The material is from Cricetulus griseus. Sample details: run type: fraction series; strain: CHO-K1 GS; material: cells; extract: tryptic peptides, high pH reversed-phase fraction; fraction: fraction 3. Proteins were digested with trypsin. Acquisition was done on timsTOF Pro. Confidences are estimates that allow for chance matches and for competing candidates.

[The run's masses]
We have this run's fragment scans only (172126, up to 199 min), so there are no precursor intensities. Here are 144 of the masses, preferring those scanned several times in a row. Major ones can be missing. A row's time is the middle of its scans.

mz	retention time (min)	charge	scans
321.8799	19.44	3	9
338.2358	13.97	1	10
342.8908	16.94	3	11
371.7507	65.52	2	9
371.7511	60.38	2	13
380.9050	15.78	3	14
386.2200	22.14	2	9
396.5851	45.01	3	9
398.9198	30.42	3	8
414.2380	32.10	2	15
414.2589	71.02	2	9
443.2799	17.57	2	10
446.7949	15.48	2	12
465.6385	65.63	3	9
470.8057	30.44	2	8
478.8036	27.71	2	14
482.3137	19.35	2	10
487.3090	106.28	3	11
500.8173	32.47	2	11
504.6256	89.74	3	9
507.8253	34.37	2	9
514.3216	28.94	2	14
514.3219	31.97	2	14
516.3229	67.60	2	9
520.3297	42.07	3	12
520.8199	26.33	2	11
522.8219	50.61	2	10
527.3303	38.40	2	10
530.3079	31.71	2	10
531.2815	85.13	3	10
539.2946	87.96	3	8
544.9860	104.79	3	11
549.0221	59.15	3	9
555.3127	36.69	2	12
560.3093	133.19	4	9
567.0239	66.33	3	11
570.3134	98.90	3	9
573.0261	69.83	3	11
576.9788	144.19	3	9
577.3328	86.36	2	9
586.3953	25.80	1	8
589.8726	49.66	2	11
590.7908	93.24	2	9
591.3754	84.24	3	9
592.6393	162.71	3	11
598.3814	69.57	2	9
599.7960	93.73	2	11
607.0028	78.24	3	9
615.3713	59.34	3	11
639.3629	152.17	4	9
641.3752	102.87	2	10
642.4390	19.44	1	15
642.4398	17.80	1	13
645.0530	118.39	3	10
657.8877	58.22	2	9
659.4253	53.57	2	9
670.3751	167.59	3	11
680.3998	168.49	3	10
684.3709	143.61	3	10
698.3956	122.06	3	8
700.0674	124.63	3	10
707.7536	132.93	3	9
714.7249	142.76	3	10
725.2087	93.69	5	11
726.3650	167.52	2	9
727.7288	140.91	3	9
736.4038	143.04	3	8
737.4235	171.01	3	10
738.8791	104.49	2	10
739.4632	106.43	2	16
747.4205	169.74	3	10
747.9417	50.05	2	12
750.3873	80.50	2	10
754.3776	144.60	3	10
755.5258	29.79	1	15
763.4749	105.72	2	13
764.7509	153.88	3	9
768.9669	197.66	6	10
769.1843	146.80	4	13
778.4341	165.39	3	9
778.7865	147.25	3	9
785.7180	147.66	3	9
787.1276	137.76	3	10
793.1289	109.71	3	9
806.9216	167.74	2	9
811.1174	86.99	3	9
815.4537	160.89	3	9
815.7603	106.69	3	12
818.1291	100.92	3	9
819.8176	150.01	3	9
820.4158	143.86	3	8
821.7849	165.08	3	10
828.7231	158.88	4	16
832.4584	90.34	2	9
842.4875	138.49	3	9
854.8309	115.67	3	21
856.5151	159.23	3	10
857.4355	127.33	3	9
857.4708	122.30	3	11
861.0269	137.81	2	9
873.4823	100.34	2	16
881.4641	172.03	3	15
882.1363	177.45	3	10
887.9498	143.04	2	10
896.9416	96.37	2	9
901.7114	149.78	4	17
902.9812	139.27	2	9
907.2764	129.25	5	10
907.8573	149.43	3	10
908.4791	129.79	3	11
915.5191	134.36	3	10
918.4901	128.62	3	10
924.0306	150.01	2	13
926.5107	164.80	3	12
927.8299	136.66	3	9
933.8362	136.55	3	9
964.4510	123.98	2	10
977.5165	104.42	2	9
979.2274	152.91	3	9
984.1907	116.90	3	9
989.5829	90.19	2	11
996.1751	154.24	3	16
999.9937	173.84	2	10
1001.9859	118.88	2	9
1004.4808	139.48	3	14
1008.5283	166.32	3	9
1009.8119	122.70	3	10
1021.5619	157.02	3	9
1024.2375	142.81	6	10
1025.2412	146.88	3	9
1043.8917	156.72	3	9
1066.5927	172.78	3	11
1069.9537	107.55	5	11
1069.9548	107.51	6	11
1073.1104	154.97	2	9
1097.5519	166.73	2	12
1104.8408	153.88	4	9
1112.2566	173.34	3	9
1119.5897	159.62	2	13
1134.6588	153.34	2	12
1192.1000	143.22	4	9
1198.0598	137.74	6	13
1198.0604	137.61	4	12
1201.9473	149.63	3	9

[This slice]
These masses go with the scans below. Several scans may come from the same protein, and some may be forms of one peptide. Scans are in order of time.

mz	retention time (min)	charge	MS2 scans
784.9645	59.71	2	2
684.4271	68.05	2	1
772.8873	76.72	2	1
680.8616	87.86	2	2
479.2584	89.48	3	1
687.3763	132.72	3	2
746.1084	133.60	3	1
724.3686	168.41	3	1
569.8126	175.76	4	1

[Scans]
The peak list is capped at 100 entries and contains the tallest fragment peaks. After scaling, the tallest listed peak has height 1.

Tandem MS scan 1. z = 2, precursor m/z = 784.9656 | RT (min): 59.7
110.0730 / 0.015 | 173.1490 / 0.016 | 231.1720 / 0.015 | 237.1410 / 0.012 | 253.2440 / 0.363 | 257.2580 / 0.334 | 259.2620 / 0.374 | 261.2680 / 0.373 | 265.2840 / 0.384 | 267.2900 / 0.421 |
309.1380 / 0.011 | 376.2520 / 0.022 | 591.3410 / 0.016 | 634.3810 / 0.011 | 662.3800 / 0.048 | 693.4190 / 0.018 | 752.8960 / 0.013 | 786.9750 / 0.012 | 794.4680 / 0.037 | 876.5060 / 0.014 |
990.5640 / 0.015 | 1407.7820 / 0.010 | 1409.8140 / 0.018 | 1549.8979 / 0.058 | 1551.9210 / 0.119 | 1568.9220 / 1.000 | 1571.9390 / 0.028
Suggested sequence: [TMTpro]-ASQAITNQK[TMTpro] (probable)
Peak labels:
693.4190 → y3
794.4680 → y4
376.2520 → b1
591.3410 → b3
662.3800 → b4
876.5060 → b6
990.5640 → b7
634.3810 → a4
1568.9220 → precursor

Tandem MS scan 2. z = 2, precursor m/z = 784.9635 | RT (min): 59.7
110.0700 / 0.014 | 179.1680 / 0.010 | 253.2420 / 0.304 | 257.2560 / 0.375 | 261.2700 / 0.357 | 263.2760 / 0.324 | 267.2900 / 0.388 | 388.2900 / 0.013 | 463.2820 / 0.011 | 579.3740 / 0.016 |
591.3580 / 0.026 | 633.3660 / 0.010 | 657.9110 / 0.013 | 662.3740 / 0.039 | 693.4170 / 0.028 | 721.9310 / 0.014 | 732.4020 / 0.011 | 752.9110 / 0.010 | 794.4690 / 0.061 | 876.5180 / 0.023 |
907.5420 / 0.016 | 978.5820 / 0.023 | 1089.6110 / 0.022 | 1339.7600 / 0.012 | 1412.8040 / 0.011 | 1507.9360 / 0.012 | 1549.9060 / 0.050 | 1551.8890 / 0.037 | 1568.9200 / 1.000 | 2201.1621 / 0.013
Same precursor as scan 1 and at about the same time. Recurring here: scan 1's b4, b6, y3 and y4.
Suggested sequence: [TMTpro]-ASQAITNQK[TMTpro] (probable)
Peak labels:
579.3740 → y2
693.4170 → y3
794.4690 → y4
907.5420 → y5
978.5820 → y6
463.2820 → b2
662.3740 → b4
876.5180 → b6
1089.6110 → y7-NH3
1568.9200 → precursor

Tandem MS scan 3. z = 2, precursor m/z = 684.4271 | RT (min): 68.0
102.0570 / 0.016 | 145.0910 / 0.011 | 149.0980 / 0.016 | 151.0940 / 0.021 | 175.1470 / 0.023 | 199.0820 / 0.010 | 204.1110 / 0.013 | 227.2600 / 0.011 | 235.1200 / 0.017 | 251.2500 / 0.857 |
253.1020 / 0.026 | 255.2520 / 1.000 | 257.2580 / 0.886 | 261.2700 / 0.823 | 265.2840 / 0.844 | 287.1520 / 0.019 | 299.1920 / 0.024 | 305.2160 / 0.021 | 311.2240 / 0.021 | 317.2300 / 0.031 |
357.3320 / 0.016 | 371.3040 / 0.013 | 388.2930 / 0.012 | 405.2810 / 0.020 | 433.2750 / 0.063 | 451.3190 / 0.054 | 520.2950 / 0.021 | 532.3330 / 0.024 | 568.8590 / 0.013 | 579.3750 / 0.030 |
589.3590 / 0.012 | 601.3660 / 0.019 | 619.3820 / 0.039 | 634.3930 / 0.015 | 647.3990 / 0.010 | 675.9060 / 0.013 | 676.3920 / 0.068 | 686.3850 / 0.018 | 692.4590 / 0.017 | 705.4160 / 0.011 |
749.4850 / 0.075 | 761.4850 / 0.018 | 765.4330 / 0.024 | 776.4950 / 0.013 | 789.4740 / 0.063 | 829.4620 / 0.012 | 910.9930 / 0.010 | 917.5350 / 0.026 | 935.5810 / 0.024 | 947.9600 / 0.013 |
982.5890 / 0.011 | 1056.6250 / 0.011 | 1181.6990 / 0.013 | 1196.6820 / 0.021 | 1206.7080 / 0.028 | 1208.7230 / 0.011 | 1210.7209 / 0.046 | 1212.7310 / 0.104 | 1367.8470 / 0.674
Suggested sequence: [TMTpro]-QSVGIQK[TMTpro] (probable)
Peak labels:
451.3190 → y1
579.3750 → y2
692.4590 → y3
749.4850 → y4
935.5810 → y6
433.2750 → b1
520.2950 → b2
676.3920 → b4
789.4740 → b5
917.5350 → b6
601.3660 → b3-H2O
405.2810 → a1
761.4850 → a5
675.9060 → precursor-NH3^2
1367.8470 → precursor
305.2160 → intact tag

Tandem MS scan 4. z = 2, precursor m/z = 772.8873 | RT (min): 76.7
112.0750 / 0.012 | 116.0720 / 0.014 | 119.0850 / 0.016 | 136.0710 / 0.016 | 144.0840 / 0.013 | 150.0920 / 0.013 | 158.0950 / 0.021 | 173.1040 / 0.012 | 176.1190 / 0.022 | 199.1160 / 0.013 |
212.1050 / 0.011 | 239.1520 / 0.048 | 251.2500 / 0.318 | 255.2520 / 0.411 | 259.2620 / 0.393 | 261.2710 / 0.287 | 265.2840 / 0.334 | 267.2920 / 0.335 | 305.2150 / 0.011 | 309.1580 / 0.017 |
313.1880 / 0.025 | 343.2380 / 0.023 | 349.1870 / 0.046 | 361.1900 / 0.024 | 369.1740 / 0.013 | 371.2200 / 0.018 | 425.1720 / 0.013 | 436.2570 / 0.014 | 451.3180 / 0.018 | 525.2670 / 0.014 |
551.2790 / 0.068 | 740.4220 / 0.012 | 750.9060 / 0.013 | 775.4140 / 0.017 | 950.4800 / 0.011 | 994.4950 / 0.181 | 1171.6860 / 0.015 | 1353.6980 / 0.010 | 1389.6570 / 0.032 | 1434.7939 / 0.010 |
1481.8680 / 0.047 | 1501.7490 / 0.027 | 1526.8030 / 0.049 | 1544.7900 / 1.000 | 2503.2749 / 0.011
Suggested sequence: [TMTpro]-MDPTAQTFSSR (probable)
Peak labels:
349.1870 → y3
994.4950 → y9
436.2570 → b1
551.2790 → b2
158.0950 → y1-NH3
305.2150 → intact tag

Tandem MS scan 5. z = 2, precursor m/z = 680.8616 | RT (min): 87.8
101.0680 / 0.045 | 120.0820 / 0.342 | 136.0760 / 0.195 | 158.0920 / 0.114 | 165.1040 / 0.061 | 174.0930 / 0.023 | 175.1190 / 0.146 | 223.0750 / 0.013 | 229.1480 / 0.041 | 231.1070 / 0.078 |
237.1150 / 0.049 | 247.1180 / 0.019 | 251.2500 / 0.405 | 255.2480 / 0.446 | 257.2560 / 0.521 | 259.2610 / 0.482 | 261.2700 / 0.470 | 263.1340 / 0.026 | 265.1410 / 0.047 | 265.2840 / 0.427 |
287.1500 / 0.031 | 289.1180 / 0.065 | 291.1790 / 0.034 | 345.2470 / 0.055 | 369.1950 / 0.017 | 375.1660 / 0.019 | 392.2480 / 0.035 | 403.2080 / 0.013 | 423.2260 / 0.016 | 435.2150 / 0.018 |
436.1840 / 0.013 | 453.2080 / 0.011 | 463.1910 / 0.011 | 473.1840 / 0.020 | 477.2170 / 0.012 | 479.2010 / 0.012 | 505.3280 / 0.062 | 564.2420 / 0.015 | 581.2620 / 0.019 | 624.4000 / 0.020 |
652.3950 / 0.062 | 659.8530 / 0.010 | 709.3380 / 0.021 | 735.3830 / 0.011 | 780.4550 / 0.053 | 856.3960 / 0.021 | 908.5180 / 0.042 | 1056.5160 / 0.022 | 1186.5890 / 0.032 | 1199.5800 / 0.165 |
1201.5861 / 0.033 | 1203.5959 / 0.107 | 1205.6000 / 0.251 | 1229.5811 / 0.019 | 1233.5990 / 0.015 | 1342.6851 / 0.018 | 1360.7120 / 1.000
Suggested sequence: [TMTpro]-SLFQQYDR (confident)
Peak labels:
175.1190 → y1
453.2080 → y3
581.2620 → y4
709.3380 → y5
856.3960 → y6
392.2480 → b1
505.3280 → b2
652.3950 → b3
780.4550 → b4
908.5180 → b5
1186.5890 → b7
158.0920 → y1-NH3
436.1840 → y3-NH3
564.2420 → y4-NH3
624.4000 → a3
1360.7120 → precursor
120.0820 → immonium F
136.0760 → immonium Y

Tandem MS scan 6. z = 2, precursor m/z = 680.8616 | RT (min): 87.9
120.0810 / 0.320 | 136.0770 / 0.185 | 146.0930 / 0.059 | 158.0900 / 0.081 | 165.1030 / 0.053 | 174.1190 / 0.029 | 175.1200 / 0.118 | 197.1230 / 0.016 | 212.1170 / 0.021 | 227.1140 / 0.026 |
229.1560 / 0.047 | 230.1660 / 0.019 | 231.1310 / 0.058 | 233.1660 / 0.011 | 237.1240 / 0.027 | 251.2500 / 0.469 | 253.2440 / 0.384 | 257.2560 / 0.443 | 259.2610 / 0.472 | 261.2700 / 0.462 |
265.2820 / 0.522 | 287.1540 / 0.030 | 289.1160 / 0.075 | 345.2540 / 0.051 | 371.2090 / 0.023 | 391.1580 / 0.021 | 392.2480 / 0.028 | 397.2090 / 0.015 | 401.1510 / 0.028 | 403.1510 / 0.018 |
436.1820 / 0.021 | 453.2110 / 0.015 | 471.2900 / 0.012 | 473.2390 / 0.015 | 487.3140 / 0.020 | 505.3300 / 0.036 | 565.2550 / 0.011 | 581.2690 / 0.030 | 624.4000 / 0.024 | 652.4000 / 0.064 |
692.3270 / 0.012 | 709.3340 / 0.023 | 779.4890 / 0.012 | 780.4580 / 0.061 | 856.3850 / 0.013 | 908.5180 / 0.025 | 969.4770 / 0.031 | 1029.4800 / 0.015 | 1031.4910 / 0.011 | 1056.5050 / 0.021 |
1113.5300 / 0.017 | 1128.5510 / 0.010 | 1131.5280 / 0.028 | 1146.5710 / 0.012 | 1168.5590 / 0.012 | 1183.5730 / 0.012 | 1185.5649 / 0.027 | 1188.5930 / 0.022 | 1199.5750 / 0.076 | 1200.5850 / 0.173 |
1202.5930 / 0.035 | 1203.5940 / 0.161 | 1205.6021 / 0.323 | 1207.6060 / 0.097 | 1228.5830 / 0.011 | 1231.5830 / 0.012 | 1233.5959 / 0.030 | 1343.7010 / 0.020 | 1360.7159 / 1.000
Same precursor as scan 5 and at about the same time. Shared peaks include scan 5's b2, b3, b4, b5, y1, y3, y4 and y5.
Suggested sequence: [TMTpro]-SLFQQYDR (confident)
Peak labels:
175.1200 → y1
453.2110 → y3
581.2690 → y4
709.3340 → y5
969.4770 → y7
392.2480 → b1
505.3300 → b2
652.4000 → b3
780.4580 → b4
908.5180 → b5
158.0900 → y1-NH3
436.1820 → y3-NH3
487.3140 → b2-H2O
624.4000 → a3
1360.7159 → precursor
120.0810 → immonium F
136.0770 → immonium Y

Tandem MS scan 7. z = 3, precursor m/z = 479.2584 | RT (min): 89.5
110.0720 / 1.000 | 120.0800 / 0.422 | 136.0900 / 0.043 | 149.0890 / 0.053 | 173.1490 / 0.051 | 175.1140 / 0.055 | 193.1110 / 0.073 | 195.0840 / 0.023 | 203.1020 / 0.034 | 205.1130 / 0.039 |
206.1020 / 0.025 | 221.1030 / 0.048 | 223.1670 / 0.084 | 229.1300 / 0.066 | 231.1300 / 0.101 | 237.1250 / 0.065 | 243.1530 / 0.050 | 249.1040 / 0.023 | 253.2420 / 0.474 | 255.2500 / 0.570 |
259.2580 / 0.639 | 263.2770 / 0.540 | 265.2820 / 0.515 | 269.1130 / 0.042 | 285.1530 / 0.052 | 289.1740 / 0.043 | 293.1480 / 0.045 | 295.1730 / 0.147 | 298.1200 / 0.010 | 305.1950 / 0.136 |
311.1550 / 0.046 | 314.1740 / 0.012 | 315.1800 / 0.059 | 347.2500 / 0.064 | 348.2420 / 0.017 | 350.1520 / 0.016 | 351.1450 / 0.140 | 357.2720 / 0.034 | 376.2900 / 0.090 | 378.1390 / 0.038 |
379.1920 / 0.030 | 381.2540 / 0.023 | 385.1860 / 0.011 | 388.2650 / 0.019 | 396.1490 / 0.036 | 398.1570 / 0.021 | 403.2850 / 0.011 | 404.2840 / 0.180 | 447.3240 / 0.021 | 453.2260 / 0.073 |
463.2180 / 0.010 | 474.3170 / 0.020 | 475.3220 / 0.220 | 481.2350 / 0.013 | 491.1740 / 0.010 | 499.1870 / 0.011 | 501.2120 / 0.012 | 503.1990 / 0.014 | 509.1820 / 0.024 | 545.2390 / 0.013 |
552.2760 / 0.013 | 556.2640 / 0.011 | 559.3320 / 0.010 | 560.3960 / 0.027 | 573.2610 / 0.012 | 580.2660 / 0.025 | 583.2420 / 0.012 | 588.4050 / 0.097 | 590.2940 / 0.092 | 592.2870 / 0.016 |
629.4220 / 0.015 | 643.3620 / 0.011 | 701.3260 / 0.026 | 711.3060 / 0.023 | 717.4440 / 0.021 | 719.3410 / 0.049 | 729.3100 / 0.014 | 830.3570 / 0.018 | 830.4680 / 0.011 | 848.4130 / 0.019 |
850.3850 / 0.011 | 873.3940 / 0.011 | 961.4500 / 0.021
Suggested sequence: [TMTpro]-VALEEHMFR (confident)
Peak labels:
453.2260 → y3
590.2940 → y4
719.3410 → y5
961.4500 → y7
481.2350 → y7^2
404.2840 → b1
475.3220 → b2
588.4050 → b3
717.4440 → b4
573.2610 → y4-NH3
701.3260 → y5-H2O
830.3570 → y6-H2O
376.2900 → a1
447.3240 → a2
314.1740 → internal ALE
110.0720 → immonium H
120.0800 → immonium F

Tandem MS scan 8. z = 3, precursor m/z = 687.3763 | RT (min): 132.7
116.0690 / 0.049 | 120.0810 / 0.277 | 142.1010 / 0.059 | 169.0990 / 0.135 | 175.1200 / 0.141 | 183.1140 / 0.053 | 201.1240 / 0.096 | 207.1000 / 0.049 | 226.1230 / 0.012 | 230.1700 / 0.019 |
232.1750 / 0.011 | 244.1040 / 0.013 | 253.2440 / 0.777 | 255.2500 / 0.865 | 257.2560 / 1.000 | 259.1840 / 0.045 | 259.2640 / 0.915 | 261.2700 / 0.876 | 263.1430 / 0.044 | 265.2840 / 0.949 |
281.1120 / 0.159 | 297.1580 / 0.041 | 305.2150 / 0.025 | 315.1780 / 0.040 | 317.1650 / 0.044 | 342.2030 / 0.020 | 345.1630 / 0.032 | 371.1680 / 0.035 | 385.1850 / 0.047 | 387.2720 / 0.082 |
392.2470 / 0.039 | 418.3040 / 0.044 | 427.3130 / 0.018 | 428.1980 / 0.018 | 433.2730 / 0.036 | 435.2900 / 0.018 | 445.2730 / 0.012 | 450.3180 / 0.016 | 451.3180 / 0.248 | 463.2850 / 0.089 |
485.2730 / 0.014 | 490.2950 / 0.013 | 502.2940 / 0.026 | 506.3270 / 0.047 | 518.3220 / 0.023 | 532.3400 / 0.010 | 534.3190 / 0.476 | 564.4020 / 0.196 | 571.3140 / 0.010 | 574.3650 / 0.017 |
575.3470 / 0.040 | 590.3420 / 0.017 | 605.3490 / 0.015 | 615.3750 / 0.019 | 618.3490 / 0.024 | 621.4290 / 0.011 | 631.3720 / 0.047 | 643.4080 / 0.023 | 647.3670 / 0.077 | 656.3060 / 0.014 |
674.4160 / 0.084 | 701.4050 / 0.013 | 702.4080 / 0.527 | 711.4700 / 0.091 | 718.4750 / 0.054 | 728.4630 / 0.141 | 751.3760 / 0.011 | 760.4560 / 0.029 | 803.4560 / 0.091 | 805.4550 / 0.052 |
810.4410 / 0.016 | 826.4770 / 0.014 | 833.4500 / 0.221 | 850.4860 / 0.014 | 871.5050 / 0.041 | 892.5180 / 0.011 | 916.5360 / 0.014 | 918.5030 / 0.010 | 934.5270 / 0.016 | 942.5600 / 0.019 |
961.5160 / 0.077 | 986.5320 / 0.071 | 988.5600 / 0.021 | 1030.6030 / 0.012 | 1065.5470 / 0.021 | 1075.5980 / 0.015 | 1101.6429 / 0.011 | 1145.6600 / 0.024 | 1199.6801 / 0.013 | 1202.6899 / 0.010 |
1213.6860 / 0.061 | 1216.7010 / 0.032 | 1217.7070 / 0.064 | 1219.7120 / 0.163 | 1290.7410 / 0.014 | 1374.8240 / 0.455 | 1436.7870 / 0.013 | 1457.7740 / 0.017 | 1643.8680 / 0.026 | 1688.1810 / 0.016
Suggested sequence: [TMTpro]-SAAPAMQLDC[Carbamidomethyl]FIK[TMTpro] (confident)
Peak labels:
451.3180 → y1
564.4020 → y2
711.4700 → y3
871.5050 → y4
986.5320 → y5
392.2470 → b1
463.2850 → b2
534.3190 → b3
631.3720 → b4
702.4080 → b5
833.4500 → b6
961.5160 → b7
445.2730 → b2-H2O
435.2900 → a2
506.3270 → a3
674.4160 → a5
805.4550 → a6
428.1980 → internal PAMQ
656.3060 → internal PAMQLD
120.0810 → immonium F
305.2150 → intact tag
Likely co-fragmented peptide: [TMTpro]-QVDLIDLVR, charge 2, m/z 687.92; its peaks: y1 175.1200, y3 387.2720, y4 502.2940, b2 532.3400, b3 647.3670, y6 728.4630, b4 760.4560, y8 942.5600, b6 988.5600, b7 1101.6429

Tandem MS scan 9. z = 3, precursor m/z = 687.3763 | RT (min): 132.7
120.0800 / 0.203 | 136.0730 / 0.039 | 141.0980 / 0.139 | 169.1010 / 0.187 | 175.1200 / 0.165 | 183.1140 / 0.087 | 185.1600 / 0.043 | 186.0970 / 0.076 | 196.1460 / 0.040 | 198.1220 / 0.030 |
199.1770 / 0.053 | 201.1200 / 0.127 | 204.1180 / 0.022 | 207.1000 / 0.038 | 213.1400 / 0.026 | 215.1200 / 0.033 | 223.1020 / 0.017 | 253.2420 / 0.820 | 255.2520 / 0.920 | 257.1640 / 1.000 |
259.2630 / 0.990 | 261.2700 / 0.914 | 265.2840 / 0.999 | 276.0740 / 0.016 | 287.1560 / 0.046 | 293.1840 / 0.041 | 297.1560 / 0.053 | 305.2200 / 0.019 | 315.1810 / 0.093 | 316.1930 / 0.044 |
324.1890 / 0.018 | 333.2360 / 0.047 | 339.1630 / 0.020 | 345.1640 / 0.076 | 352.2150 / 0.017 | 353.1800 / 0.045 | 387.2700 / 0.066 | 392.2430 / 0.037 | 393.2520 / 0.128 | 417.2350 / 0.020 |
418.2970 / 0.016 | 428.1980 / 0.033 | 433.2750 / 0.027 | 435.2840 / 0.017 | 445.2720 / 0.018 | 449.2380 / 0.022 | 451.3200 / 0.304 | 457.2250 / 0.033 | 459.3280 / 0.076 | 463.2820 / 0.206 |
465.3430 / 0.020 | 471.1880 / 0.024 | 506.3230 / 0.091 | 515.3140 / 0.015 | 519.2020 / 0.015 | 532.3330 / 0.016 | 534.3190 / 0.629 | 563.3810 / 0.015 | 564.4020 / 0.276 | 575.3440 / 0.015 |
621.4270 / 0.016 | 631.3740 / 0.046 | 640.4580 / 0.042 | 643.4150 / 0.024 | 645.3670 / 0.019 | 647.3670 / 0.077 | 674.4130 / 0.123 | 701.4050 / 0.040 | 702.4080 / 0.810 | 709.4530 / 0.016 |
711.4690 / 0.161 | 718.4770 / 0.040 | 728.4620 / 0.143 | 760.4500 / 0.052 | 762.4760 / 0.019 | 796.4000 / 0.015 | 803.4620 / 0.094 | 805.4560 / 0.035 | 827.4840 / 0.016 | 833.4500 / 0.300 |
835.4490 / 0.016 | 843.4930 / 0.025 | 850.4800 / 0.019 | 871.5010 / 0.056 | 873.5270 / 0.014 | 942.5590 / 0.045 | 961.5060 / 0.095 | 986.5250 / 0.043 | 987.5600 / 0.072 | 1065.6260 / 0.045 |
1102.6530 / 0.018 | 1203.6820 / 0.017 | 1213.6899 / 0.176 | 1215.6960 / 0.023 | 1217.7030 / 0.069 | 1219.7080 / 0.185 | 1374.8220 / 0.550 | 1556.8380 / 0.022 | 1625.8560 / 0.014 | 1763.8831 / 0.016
Same precursor as scan 8 and at about the same time. The peaks in common include that scan's b5, b6, b7, y1, y2, y3, y4 and y5.
Suggested sequence: [TMTpro]-SAAPAMQLDC[Carbamidomethyl]FIK[TMTpro] (confident)
Peak labels:
451.3200 → y1
564.4020 → y2
711.4690 → y3
871.5010 → y4
986.5250 → y5
392.2430 → b1
463.2820 → b2
534.3190 → b3
631.3740 → b4
702.4080 → b5
833.4500 → b6
961.5060 → b7
445.2720 → b2-H2O
435.2840 → a2
506.3230 → a3
674.4130 → a5
805.4560 → a6
428.1980 → internal PAMQ
120.0800 → immonium F
Likely co-fragmented peptide: [TMTpro]-QVDLIDLVR, charge 2, m/z 687.92; its peaks: y1 175.1200, y3 387.2700, b3 647.3670, y6 728.4620, b4 760.4500, y7 843.4930, y8 942.5590

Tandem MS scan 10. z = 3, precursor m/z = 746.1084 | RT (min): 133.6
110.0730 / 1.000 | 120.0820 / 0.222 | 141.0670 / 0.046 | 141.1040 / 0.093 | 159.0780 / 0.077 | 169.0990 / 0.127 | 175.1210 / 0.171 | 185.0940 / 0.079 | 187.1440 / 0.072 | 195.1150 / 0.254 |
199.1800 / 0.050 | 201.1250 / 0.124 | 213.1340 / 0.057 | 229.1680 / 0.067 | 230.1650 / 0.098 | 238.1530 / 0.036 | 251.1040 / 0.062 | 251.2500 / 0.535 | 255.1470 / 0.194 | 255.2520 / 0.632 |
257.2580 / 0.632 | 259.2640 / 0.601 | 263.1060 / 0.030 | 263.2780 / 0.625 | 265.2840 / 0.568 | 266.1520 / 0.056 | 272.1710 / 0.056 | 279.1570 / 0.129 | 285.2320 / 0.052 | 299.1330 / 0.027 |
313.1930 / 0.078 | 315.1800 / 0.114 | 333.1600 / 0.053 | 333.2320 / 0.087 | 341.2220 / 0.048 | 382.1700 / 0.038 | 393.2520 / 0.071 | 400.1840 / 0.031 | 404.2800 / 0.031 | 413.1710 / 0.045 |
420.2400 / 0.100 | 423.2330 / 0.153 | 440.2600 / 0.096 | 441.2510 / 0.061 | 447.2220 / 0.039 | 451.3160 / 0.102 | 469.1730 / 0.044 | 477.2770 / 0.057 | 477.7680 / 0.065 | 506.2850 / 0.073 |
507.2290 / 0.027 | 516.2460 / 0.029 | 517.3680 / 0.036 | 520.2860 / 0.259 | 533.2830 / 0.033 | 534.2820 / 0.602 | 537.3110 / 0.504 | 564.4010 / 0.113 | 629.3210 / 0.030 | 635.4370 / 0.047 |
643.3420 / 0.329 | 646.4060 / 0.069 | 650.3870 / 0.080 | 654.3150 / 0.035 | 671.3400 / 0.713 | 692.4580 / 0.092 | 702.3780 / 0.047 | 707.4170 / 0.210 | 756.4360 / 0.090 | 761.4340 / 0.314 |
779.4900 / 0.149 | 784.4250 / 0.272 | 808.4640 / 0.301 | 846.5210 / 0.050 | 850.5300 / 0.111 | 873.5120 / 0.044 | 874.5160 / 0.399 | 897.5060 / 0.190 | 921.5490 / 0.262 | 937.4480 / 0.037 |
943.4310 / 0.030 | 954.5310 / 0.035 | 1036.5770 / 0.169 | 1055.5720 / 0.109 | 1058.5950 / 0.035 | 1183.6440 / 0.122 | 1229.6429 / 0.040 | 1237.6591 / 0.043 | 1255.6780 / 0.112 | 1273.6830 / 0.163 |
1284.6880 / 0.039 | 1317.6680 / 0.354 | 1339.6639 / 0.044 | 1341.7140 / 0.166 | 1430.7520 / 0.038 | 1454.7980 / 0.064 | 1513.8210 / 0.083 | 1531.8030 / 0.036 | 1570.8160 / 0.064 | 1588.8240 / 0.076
Suggested sequence: [TMTpro]-VIEDLPSNTLASGALK[TMTpro] (probable)
Peak labels:
451.3160 → y1
564.4010 → y2
635.4370 → y3
692.4580 → y4
779.4900 → y5
850.5300 → y6
404.2800 → b1
517.3680 → b2
646.4060 → b3
761.4340 → b4
874.5160 → b5
1058.5950 → b7
1273.6830 → b9
1255.6780 → b9-H2O
846.5210 → a5
Likely co-fragmented peptide: [TMTpro]-DNHLLGTFDLTGIPPAPR, charge 3, m/z 746.74; its peaks: y2 272.1710, y4 440.2600, b2 534.2820, y5 537.3110, b3 671.3400, y7 707.4170, b4 784.4250, y8 808.4640, b5 897.5060, y9 921.5490, b6 954.5310, y10 1036.5770, b7 1055.5720, y11 1183.6440, y12 1284.6880, b9 1317.6680, y13 1341.7140, b10 1430.7520, y14 1454.7980, b11 1531.8030, b12 1588.8240

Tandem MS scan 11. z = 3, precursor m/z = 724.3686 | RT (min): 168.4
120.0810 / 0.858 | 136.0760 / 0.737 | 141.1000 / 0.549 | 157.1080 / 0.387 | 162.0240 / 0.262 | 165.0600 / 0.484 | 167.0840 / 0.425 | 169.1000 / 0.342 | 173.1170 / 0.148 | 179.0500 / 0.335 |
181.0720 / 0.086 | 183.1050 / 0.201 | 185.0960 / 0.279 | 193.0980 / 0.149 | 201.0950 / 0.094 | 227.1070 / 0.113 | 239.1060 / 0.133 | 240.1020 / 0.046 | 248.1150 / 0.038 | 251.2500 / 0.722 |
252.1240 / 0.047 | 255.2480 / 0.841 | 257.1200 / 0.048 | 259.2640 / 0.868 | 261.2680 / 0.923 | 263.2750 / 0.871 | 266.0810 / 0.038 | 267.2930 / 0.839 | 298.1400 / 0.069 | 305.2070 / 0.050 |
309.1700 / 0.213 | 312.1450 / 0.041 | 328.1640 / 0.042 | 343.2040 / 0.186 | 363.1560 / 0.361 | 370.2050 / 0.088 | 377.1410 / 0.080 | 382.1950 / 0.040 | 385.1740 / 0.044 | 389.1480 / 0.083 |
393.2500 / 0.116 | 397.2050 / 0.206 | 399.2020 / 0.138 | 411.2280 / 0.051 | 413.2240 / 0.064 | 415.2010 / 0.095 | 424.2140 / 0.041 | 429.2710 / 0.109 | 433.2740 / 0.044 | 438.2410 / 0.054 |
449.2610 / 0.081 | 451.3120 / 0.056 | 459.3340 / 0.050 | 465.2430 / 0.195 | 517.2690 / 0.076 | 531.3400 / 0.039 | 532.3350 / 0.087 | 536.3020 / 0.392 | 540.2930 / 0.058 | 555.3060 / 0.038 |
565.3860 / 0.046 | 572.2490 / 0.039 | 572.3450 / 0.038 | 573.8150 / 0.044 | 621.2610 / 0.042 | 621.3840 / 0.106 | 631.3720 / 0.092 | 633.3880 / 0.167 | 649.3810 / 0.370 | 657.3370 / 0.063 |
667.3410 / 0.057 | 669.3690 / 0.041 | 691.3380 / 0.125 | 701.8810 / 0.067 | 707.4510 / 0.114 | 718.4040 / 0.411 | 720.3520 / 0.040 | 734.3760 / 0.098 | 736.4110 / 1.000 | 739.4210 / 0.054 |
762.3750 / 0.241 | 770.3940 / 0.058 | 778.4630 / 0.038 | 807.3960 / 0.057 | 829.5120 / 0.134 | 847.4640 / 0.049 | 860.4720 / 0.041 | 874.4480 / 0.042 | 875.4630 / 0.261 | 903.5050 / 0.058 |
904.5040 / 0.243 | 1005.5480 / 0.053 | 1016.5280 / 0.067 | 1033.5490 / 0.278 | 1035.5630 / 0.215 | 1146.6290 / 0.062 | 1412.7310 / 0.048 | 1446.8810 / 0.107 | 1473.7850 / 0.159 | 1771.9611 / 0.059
Suggested sequence: [TMTpro]-SGSISPAELQQALSQMGY (confident)
Peak labels:
239.1060 → y2
449.2610 → b2
536.3020 → b3
649.3810 → b4
736.4110 → b5
904.5040 → b7
1033.5490 → b8
1146.6290 → b9
1473.7850 → b12
631.3720 → b4-H2O
718.4040 → b5-H2O
621.3840 → a4
1005.5480 → a8
298.1400 → internal PAE
370.2050 → internal LQQ
385.1740 → internal SPAE
667.3410 → internal PAELQQ
136.0760 → immonium Y

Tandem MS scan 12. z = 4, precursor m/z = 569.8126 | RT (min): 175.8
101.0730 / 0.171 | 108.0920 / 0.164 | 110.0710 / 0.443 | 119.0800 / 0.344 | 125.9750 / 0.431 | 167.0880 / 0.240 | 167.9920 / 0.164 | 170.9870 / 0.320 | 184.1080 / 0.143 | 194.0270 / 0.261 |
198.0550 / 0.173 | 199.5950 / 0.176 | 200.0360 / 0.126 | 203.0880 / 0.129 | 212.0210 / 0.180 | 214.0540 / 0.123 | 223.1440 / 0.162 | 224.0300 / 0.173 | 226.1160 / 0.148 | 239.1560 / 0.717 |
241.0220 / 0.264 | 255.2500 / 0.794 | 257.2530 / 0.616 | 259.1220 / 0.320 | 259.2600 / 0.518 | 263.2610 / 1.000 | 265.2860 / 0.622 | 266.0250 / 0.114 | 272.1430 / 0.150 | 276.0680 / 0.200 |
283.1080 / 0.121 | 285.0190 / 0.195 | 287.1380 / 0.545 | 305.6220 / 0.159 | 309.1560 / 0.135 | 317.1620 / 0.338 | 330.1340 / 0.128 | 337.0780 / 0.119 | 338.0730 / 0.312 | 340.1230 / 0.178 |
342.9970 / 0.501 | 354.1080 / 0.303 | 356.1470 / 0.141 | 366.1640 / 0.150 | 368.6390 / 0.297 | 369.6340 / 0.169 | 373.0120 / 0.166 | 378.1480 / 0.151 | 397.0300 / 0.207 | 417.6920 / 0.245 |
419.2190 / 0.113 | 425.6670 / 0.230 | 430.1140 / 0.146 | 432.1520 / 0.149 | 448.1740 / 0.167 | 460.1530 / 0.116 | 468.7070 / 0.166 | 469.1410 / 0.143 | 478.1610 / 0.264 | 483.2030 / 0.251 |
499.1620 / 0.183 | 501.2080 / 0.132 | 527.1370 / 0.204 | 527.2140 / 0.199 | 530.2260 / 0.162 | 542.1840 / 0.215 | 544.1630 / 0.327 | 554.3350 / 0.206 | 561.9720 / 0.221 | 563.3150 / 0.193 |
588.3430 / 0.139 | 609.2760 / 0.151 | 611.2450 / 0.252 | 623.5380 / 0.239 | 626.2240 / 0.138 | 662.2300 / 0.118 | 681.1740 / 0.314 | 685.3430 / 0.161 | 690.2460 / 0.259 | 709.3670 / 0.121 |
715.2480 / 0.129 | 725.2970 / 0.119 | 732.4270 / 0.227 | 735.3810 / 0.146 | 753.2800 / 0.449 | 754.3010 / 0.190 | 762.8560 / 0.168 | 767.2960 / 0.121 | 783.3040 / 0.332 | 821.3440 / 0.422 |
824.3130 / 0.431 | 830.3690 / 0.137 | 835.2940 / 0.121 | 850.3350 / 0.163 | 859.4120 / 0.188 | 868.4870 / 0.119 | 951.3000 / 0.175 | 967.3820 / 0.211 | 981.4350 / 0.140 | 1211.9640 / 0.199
Suggested sequence: unknown

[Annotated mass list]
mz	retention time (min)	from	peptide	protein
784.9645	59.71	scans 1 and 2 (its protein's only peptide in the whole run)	[TMTpro]-ASQAITNQK[TMTpro]	ND5 (rests on one peptide)
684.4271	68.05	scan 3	[TMTpro]-QSVGIQK[TMTpro]	TBC1 domain family member 31 (A0A9J7K1R5)
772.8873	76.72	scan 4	[TMTpro]-MDPTAQTFSSR	TBC1 domain family member 31 (A0A9J7K1R5)
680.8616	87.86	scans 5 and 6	[TMTpro]-SLFQQYDR	Pef1
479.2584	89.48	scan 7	[TMTpro]-VALEEHMFR	TBC1 domain family member 31 (A0A9J7K1R5)
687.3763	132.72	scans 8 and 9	[TMTpro]-SAAPAMQLDC[Carbamidomethyl]FIK[TMTpro]	Pef1
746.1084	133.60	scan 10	[TMTpro]-VIEDLPSNTLASGALK[TMTpro]	TBC1 domain family member 31 (A0A9J7K1R5)
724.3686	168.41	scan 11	[TMTpro]-SGSISPAELQQALSQMGY	Pef1
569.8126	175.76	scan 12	unlabelled	-

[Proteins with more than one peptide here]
- Scans 3, 4, 7 and 10: 4 peptides of TBC1 domain family member 31 (LOC103158824, A0A9J7K1R5). These scans cover residues 167-173, 352-367, 857-865 and 1019-1029 of its 1068 residues.
- Scans 5, 6, 8, 9 and 11: 3 peptides of Peflin (Pef1, A0A9J7FEH8). These scans cover residues 196-203, 206-223 and 241-253 of its 292 residues.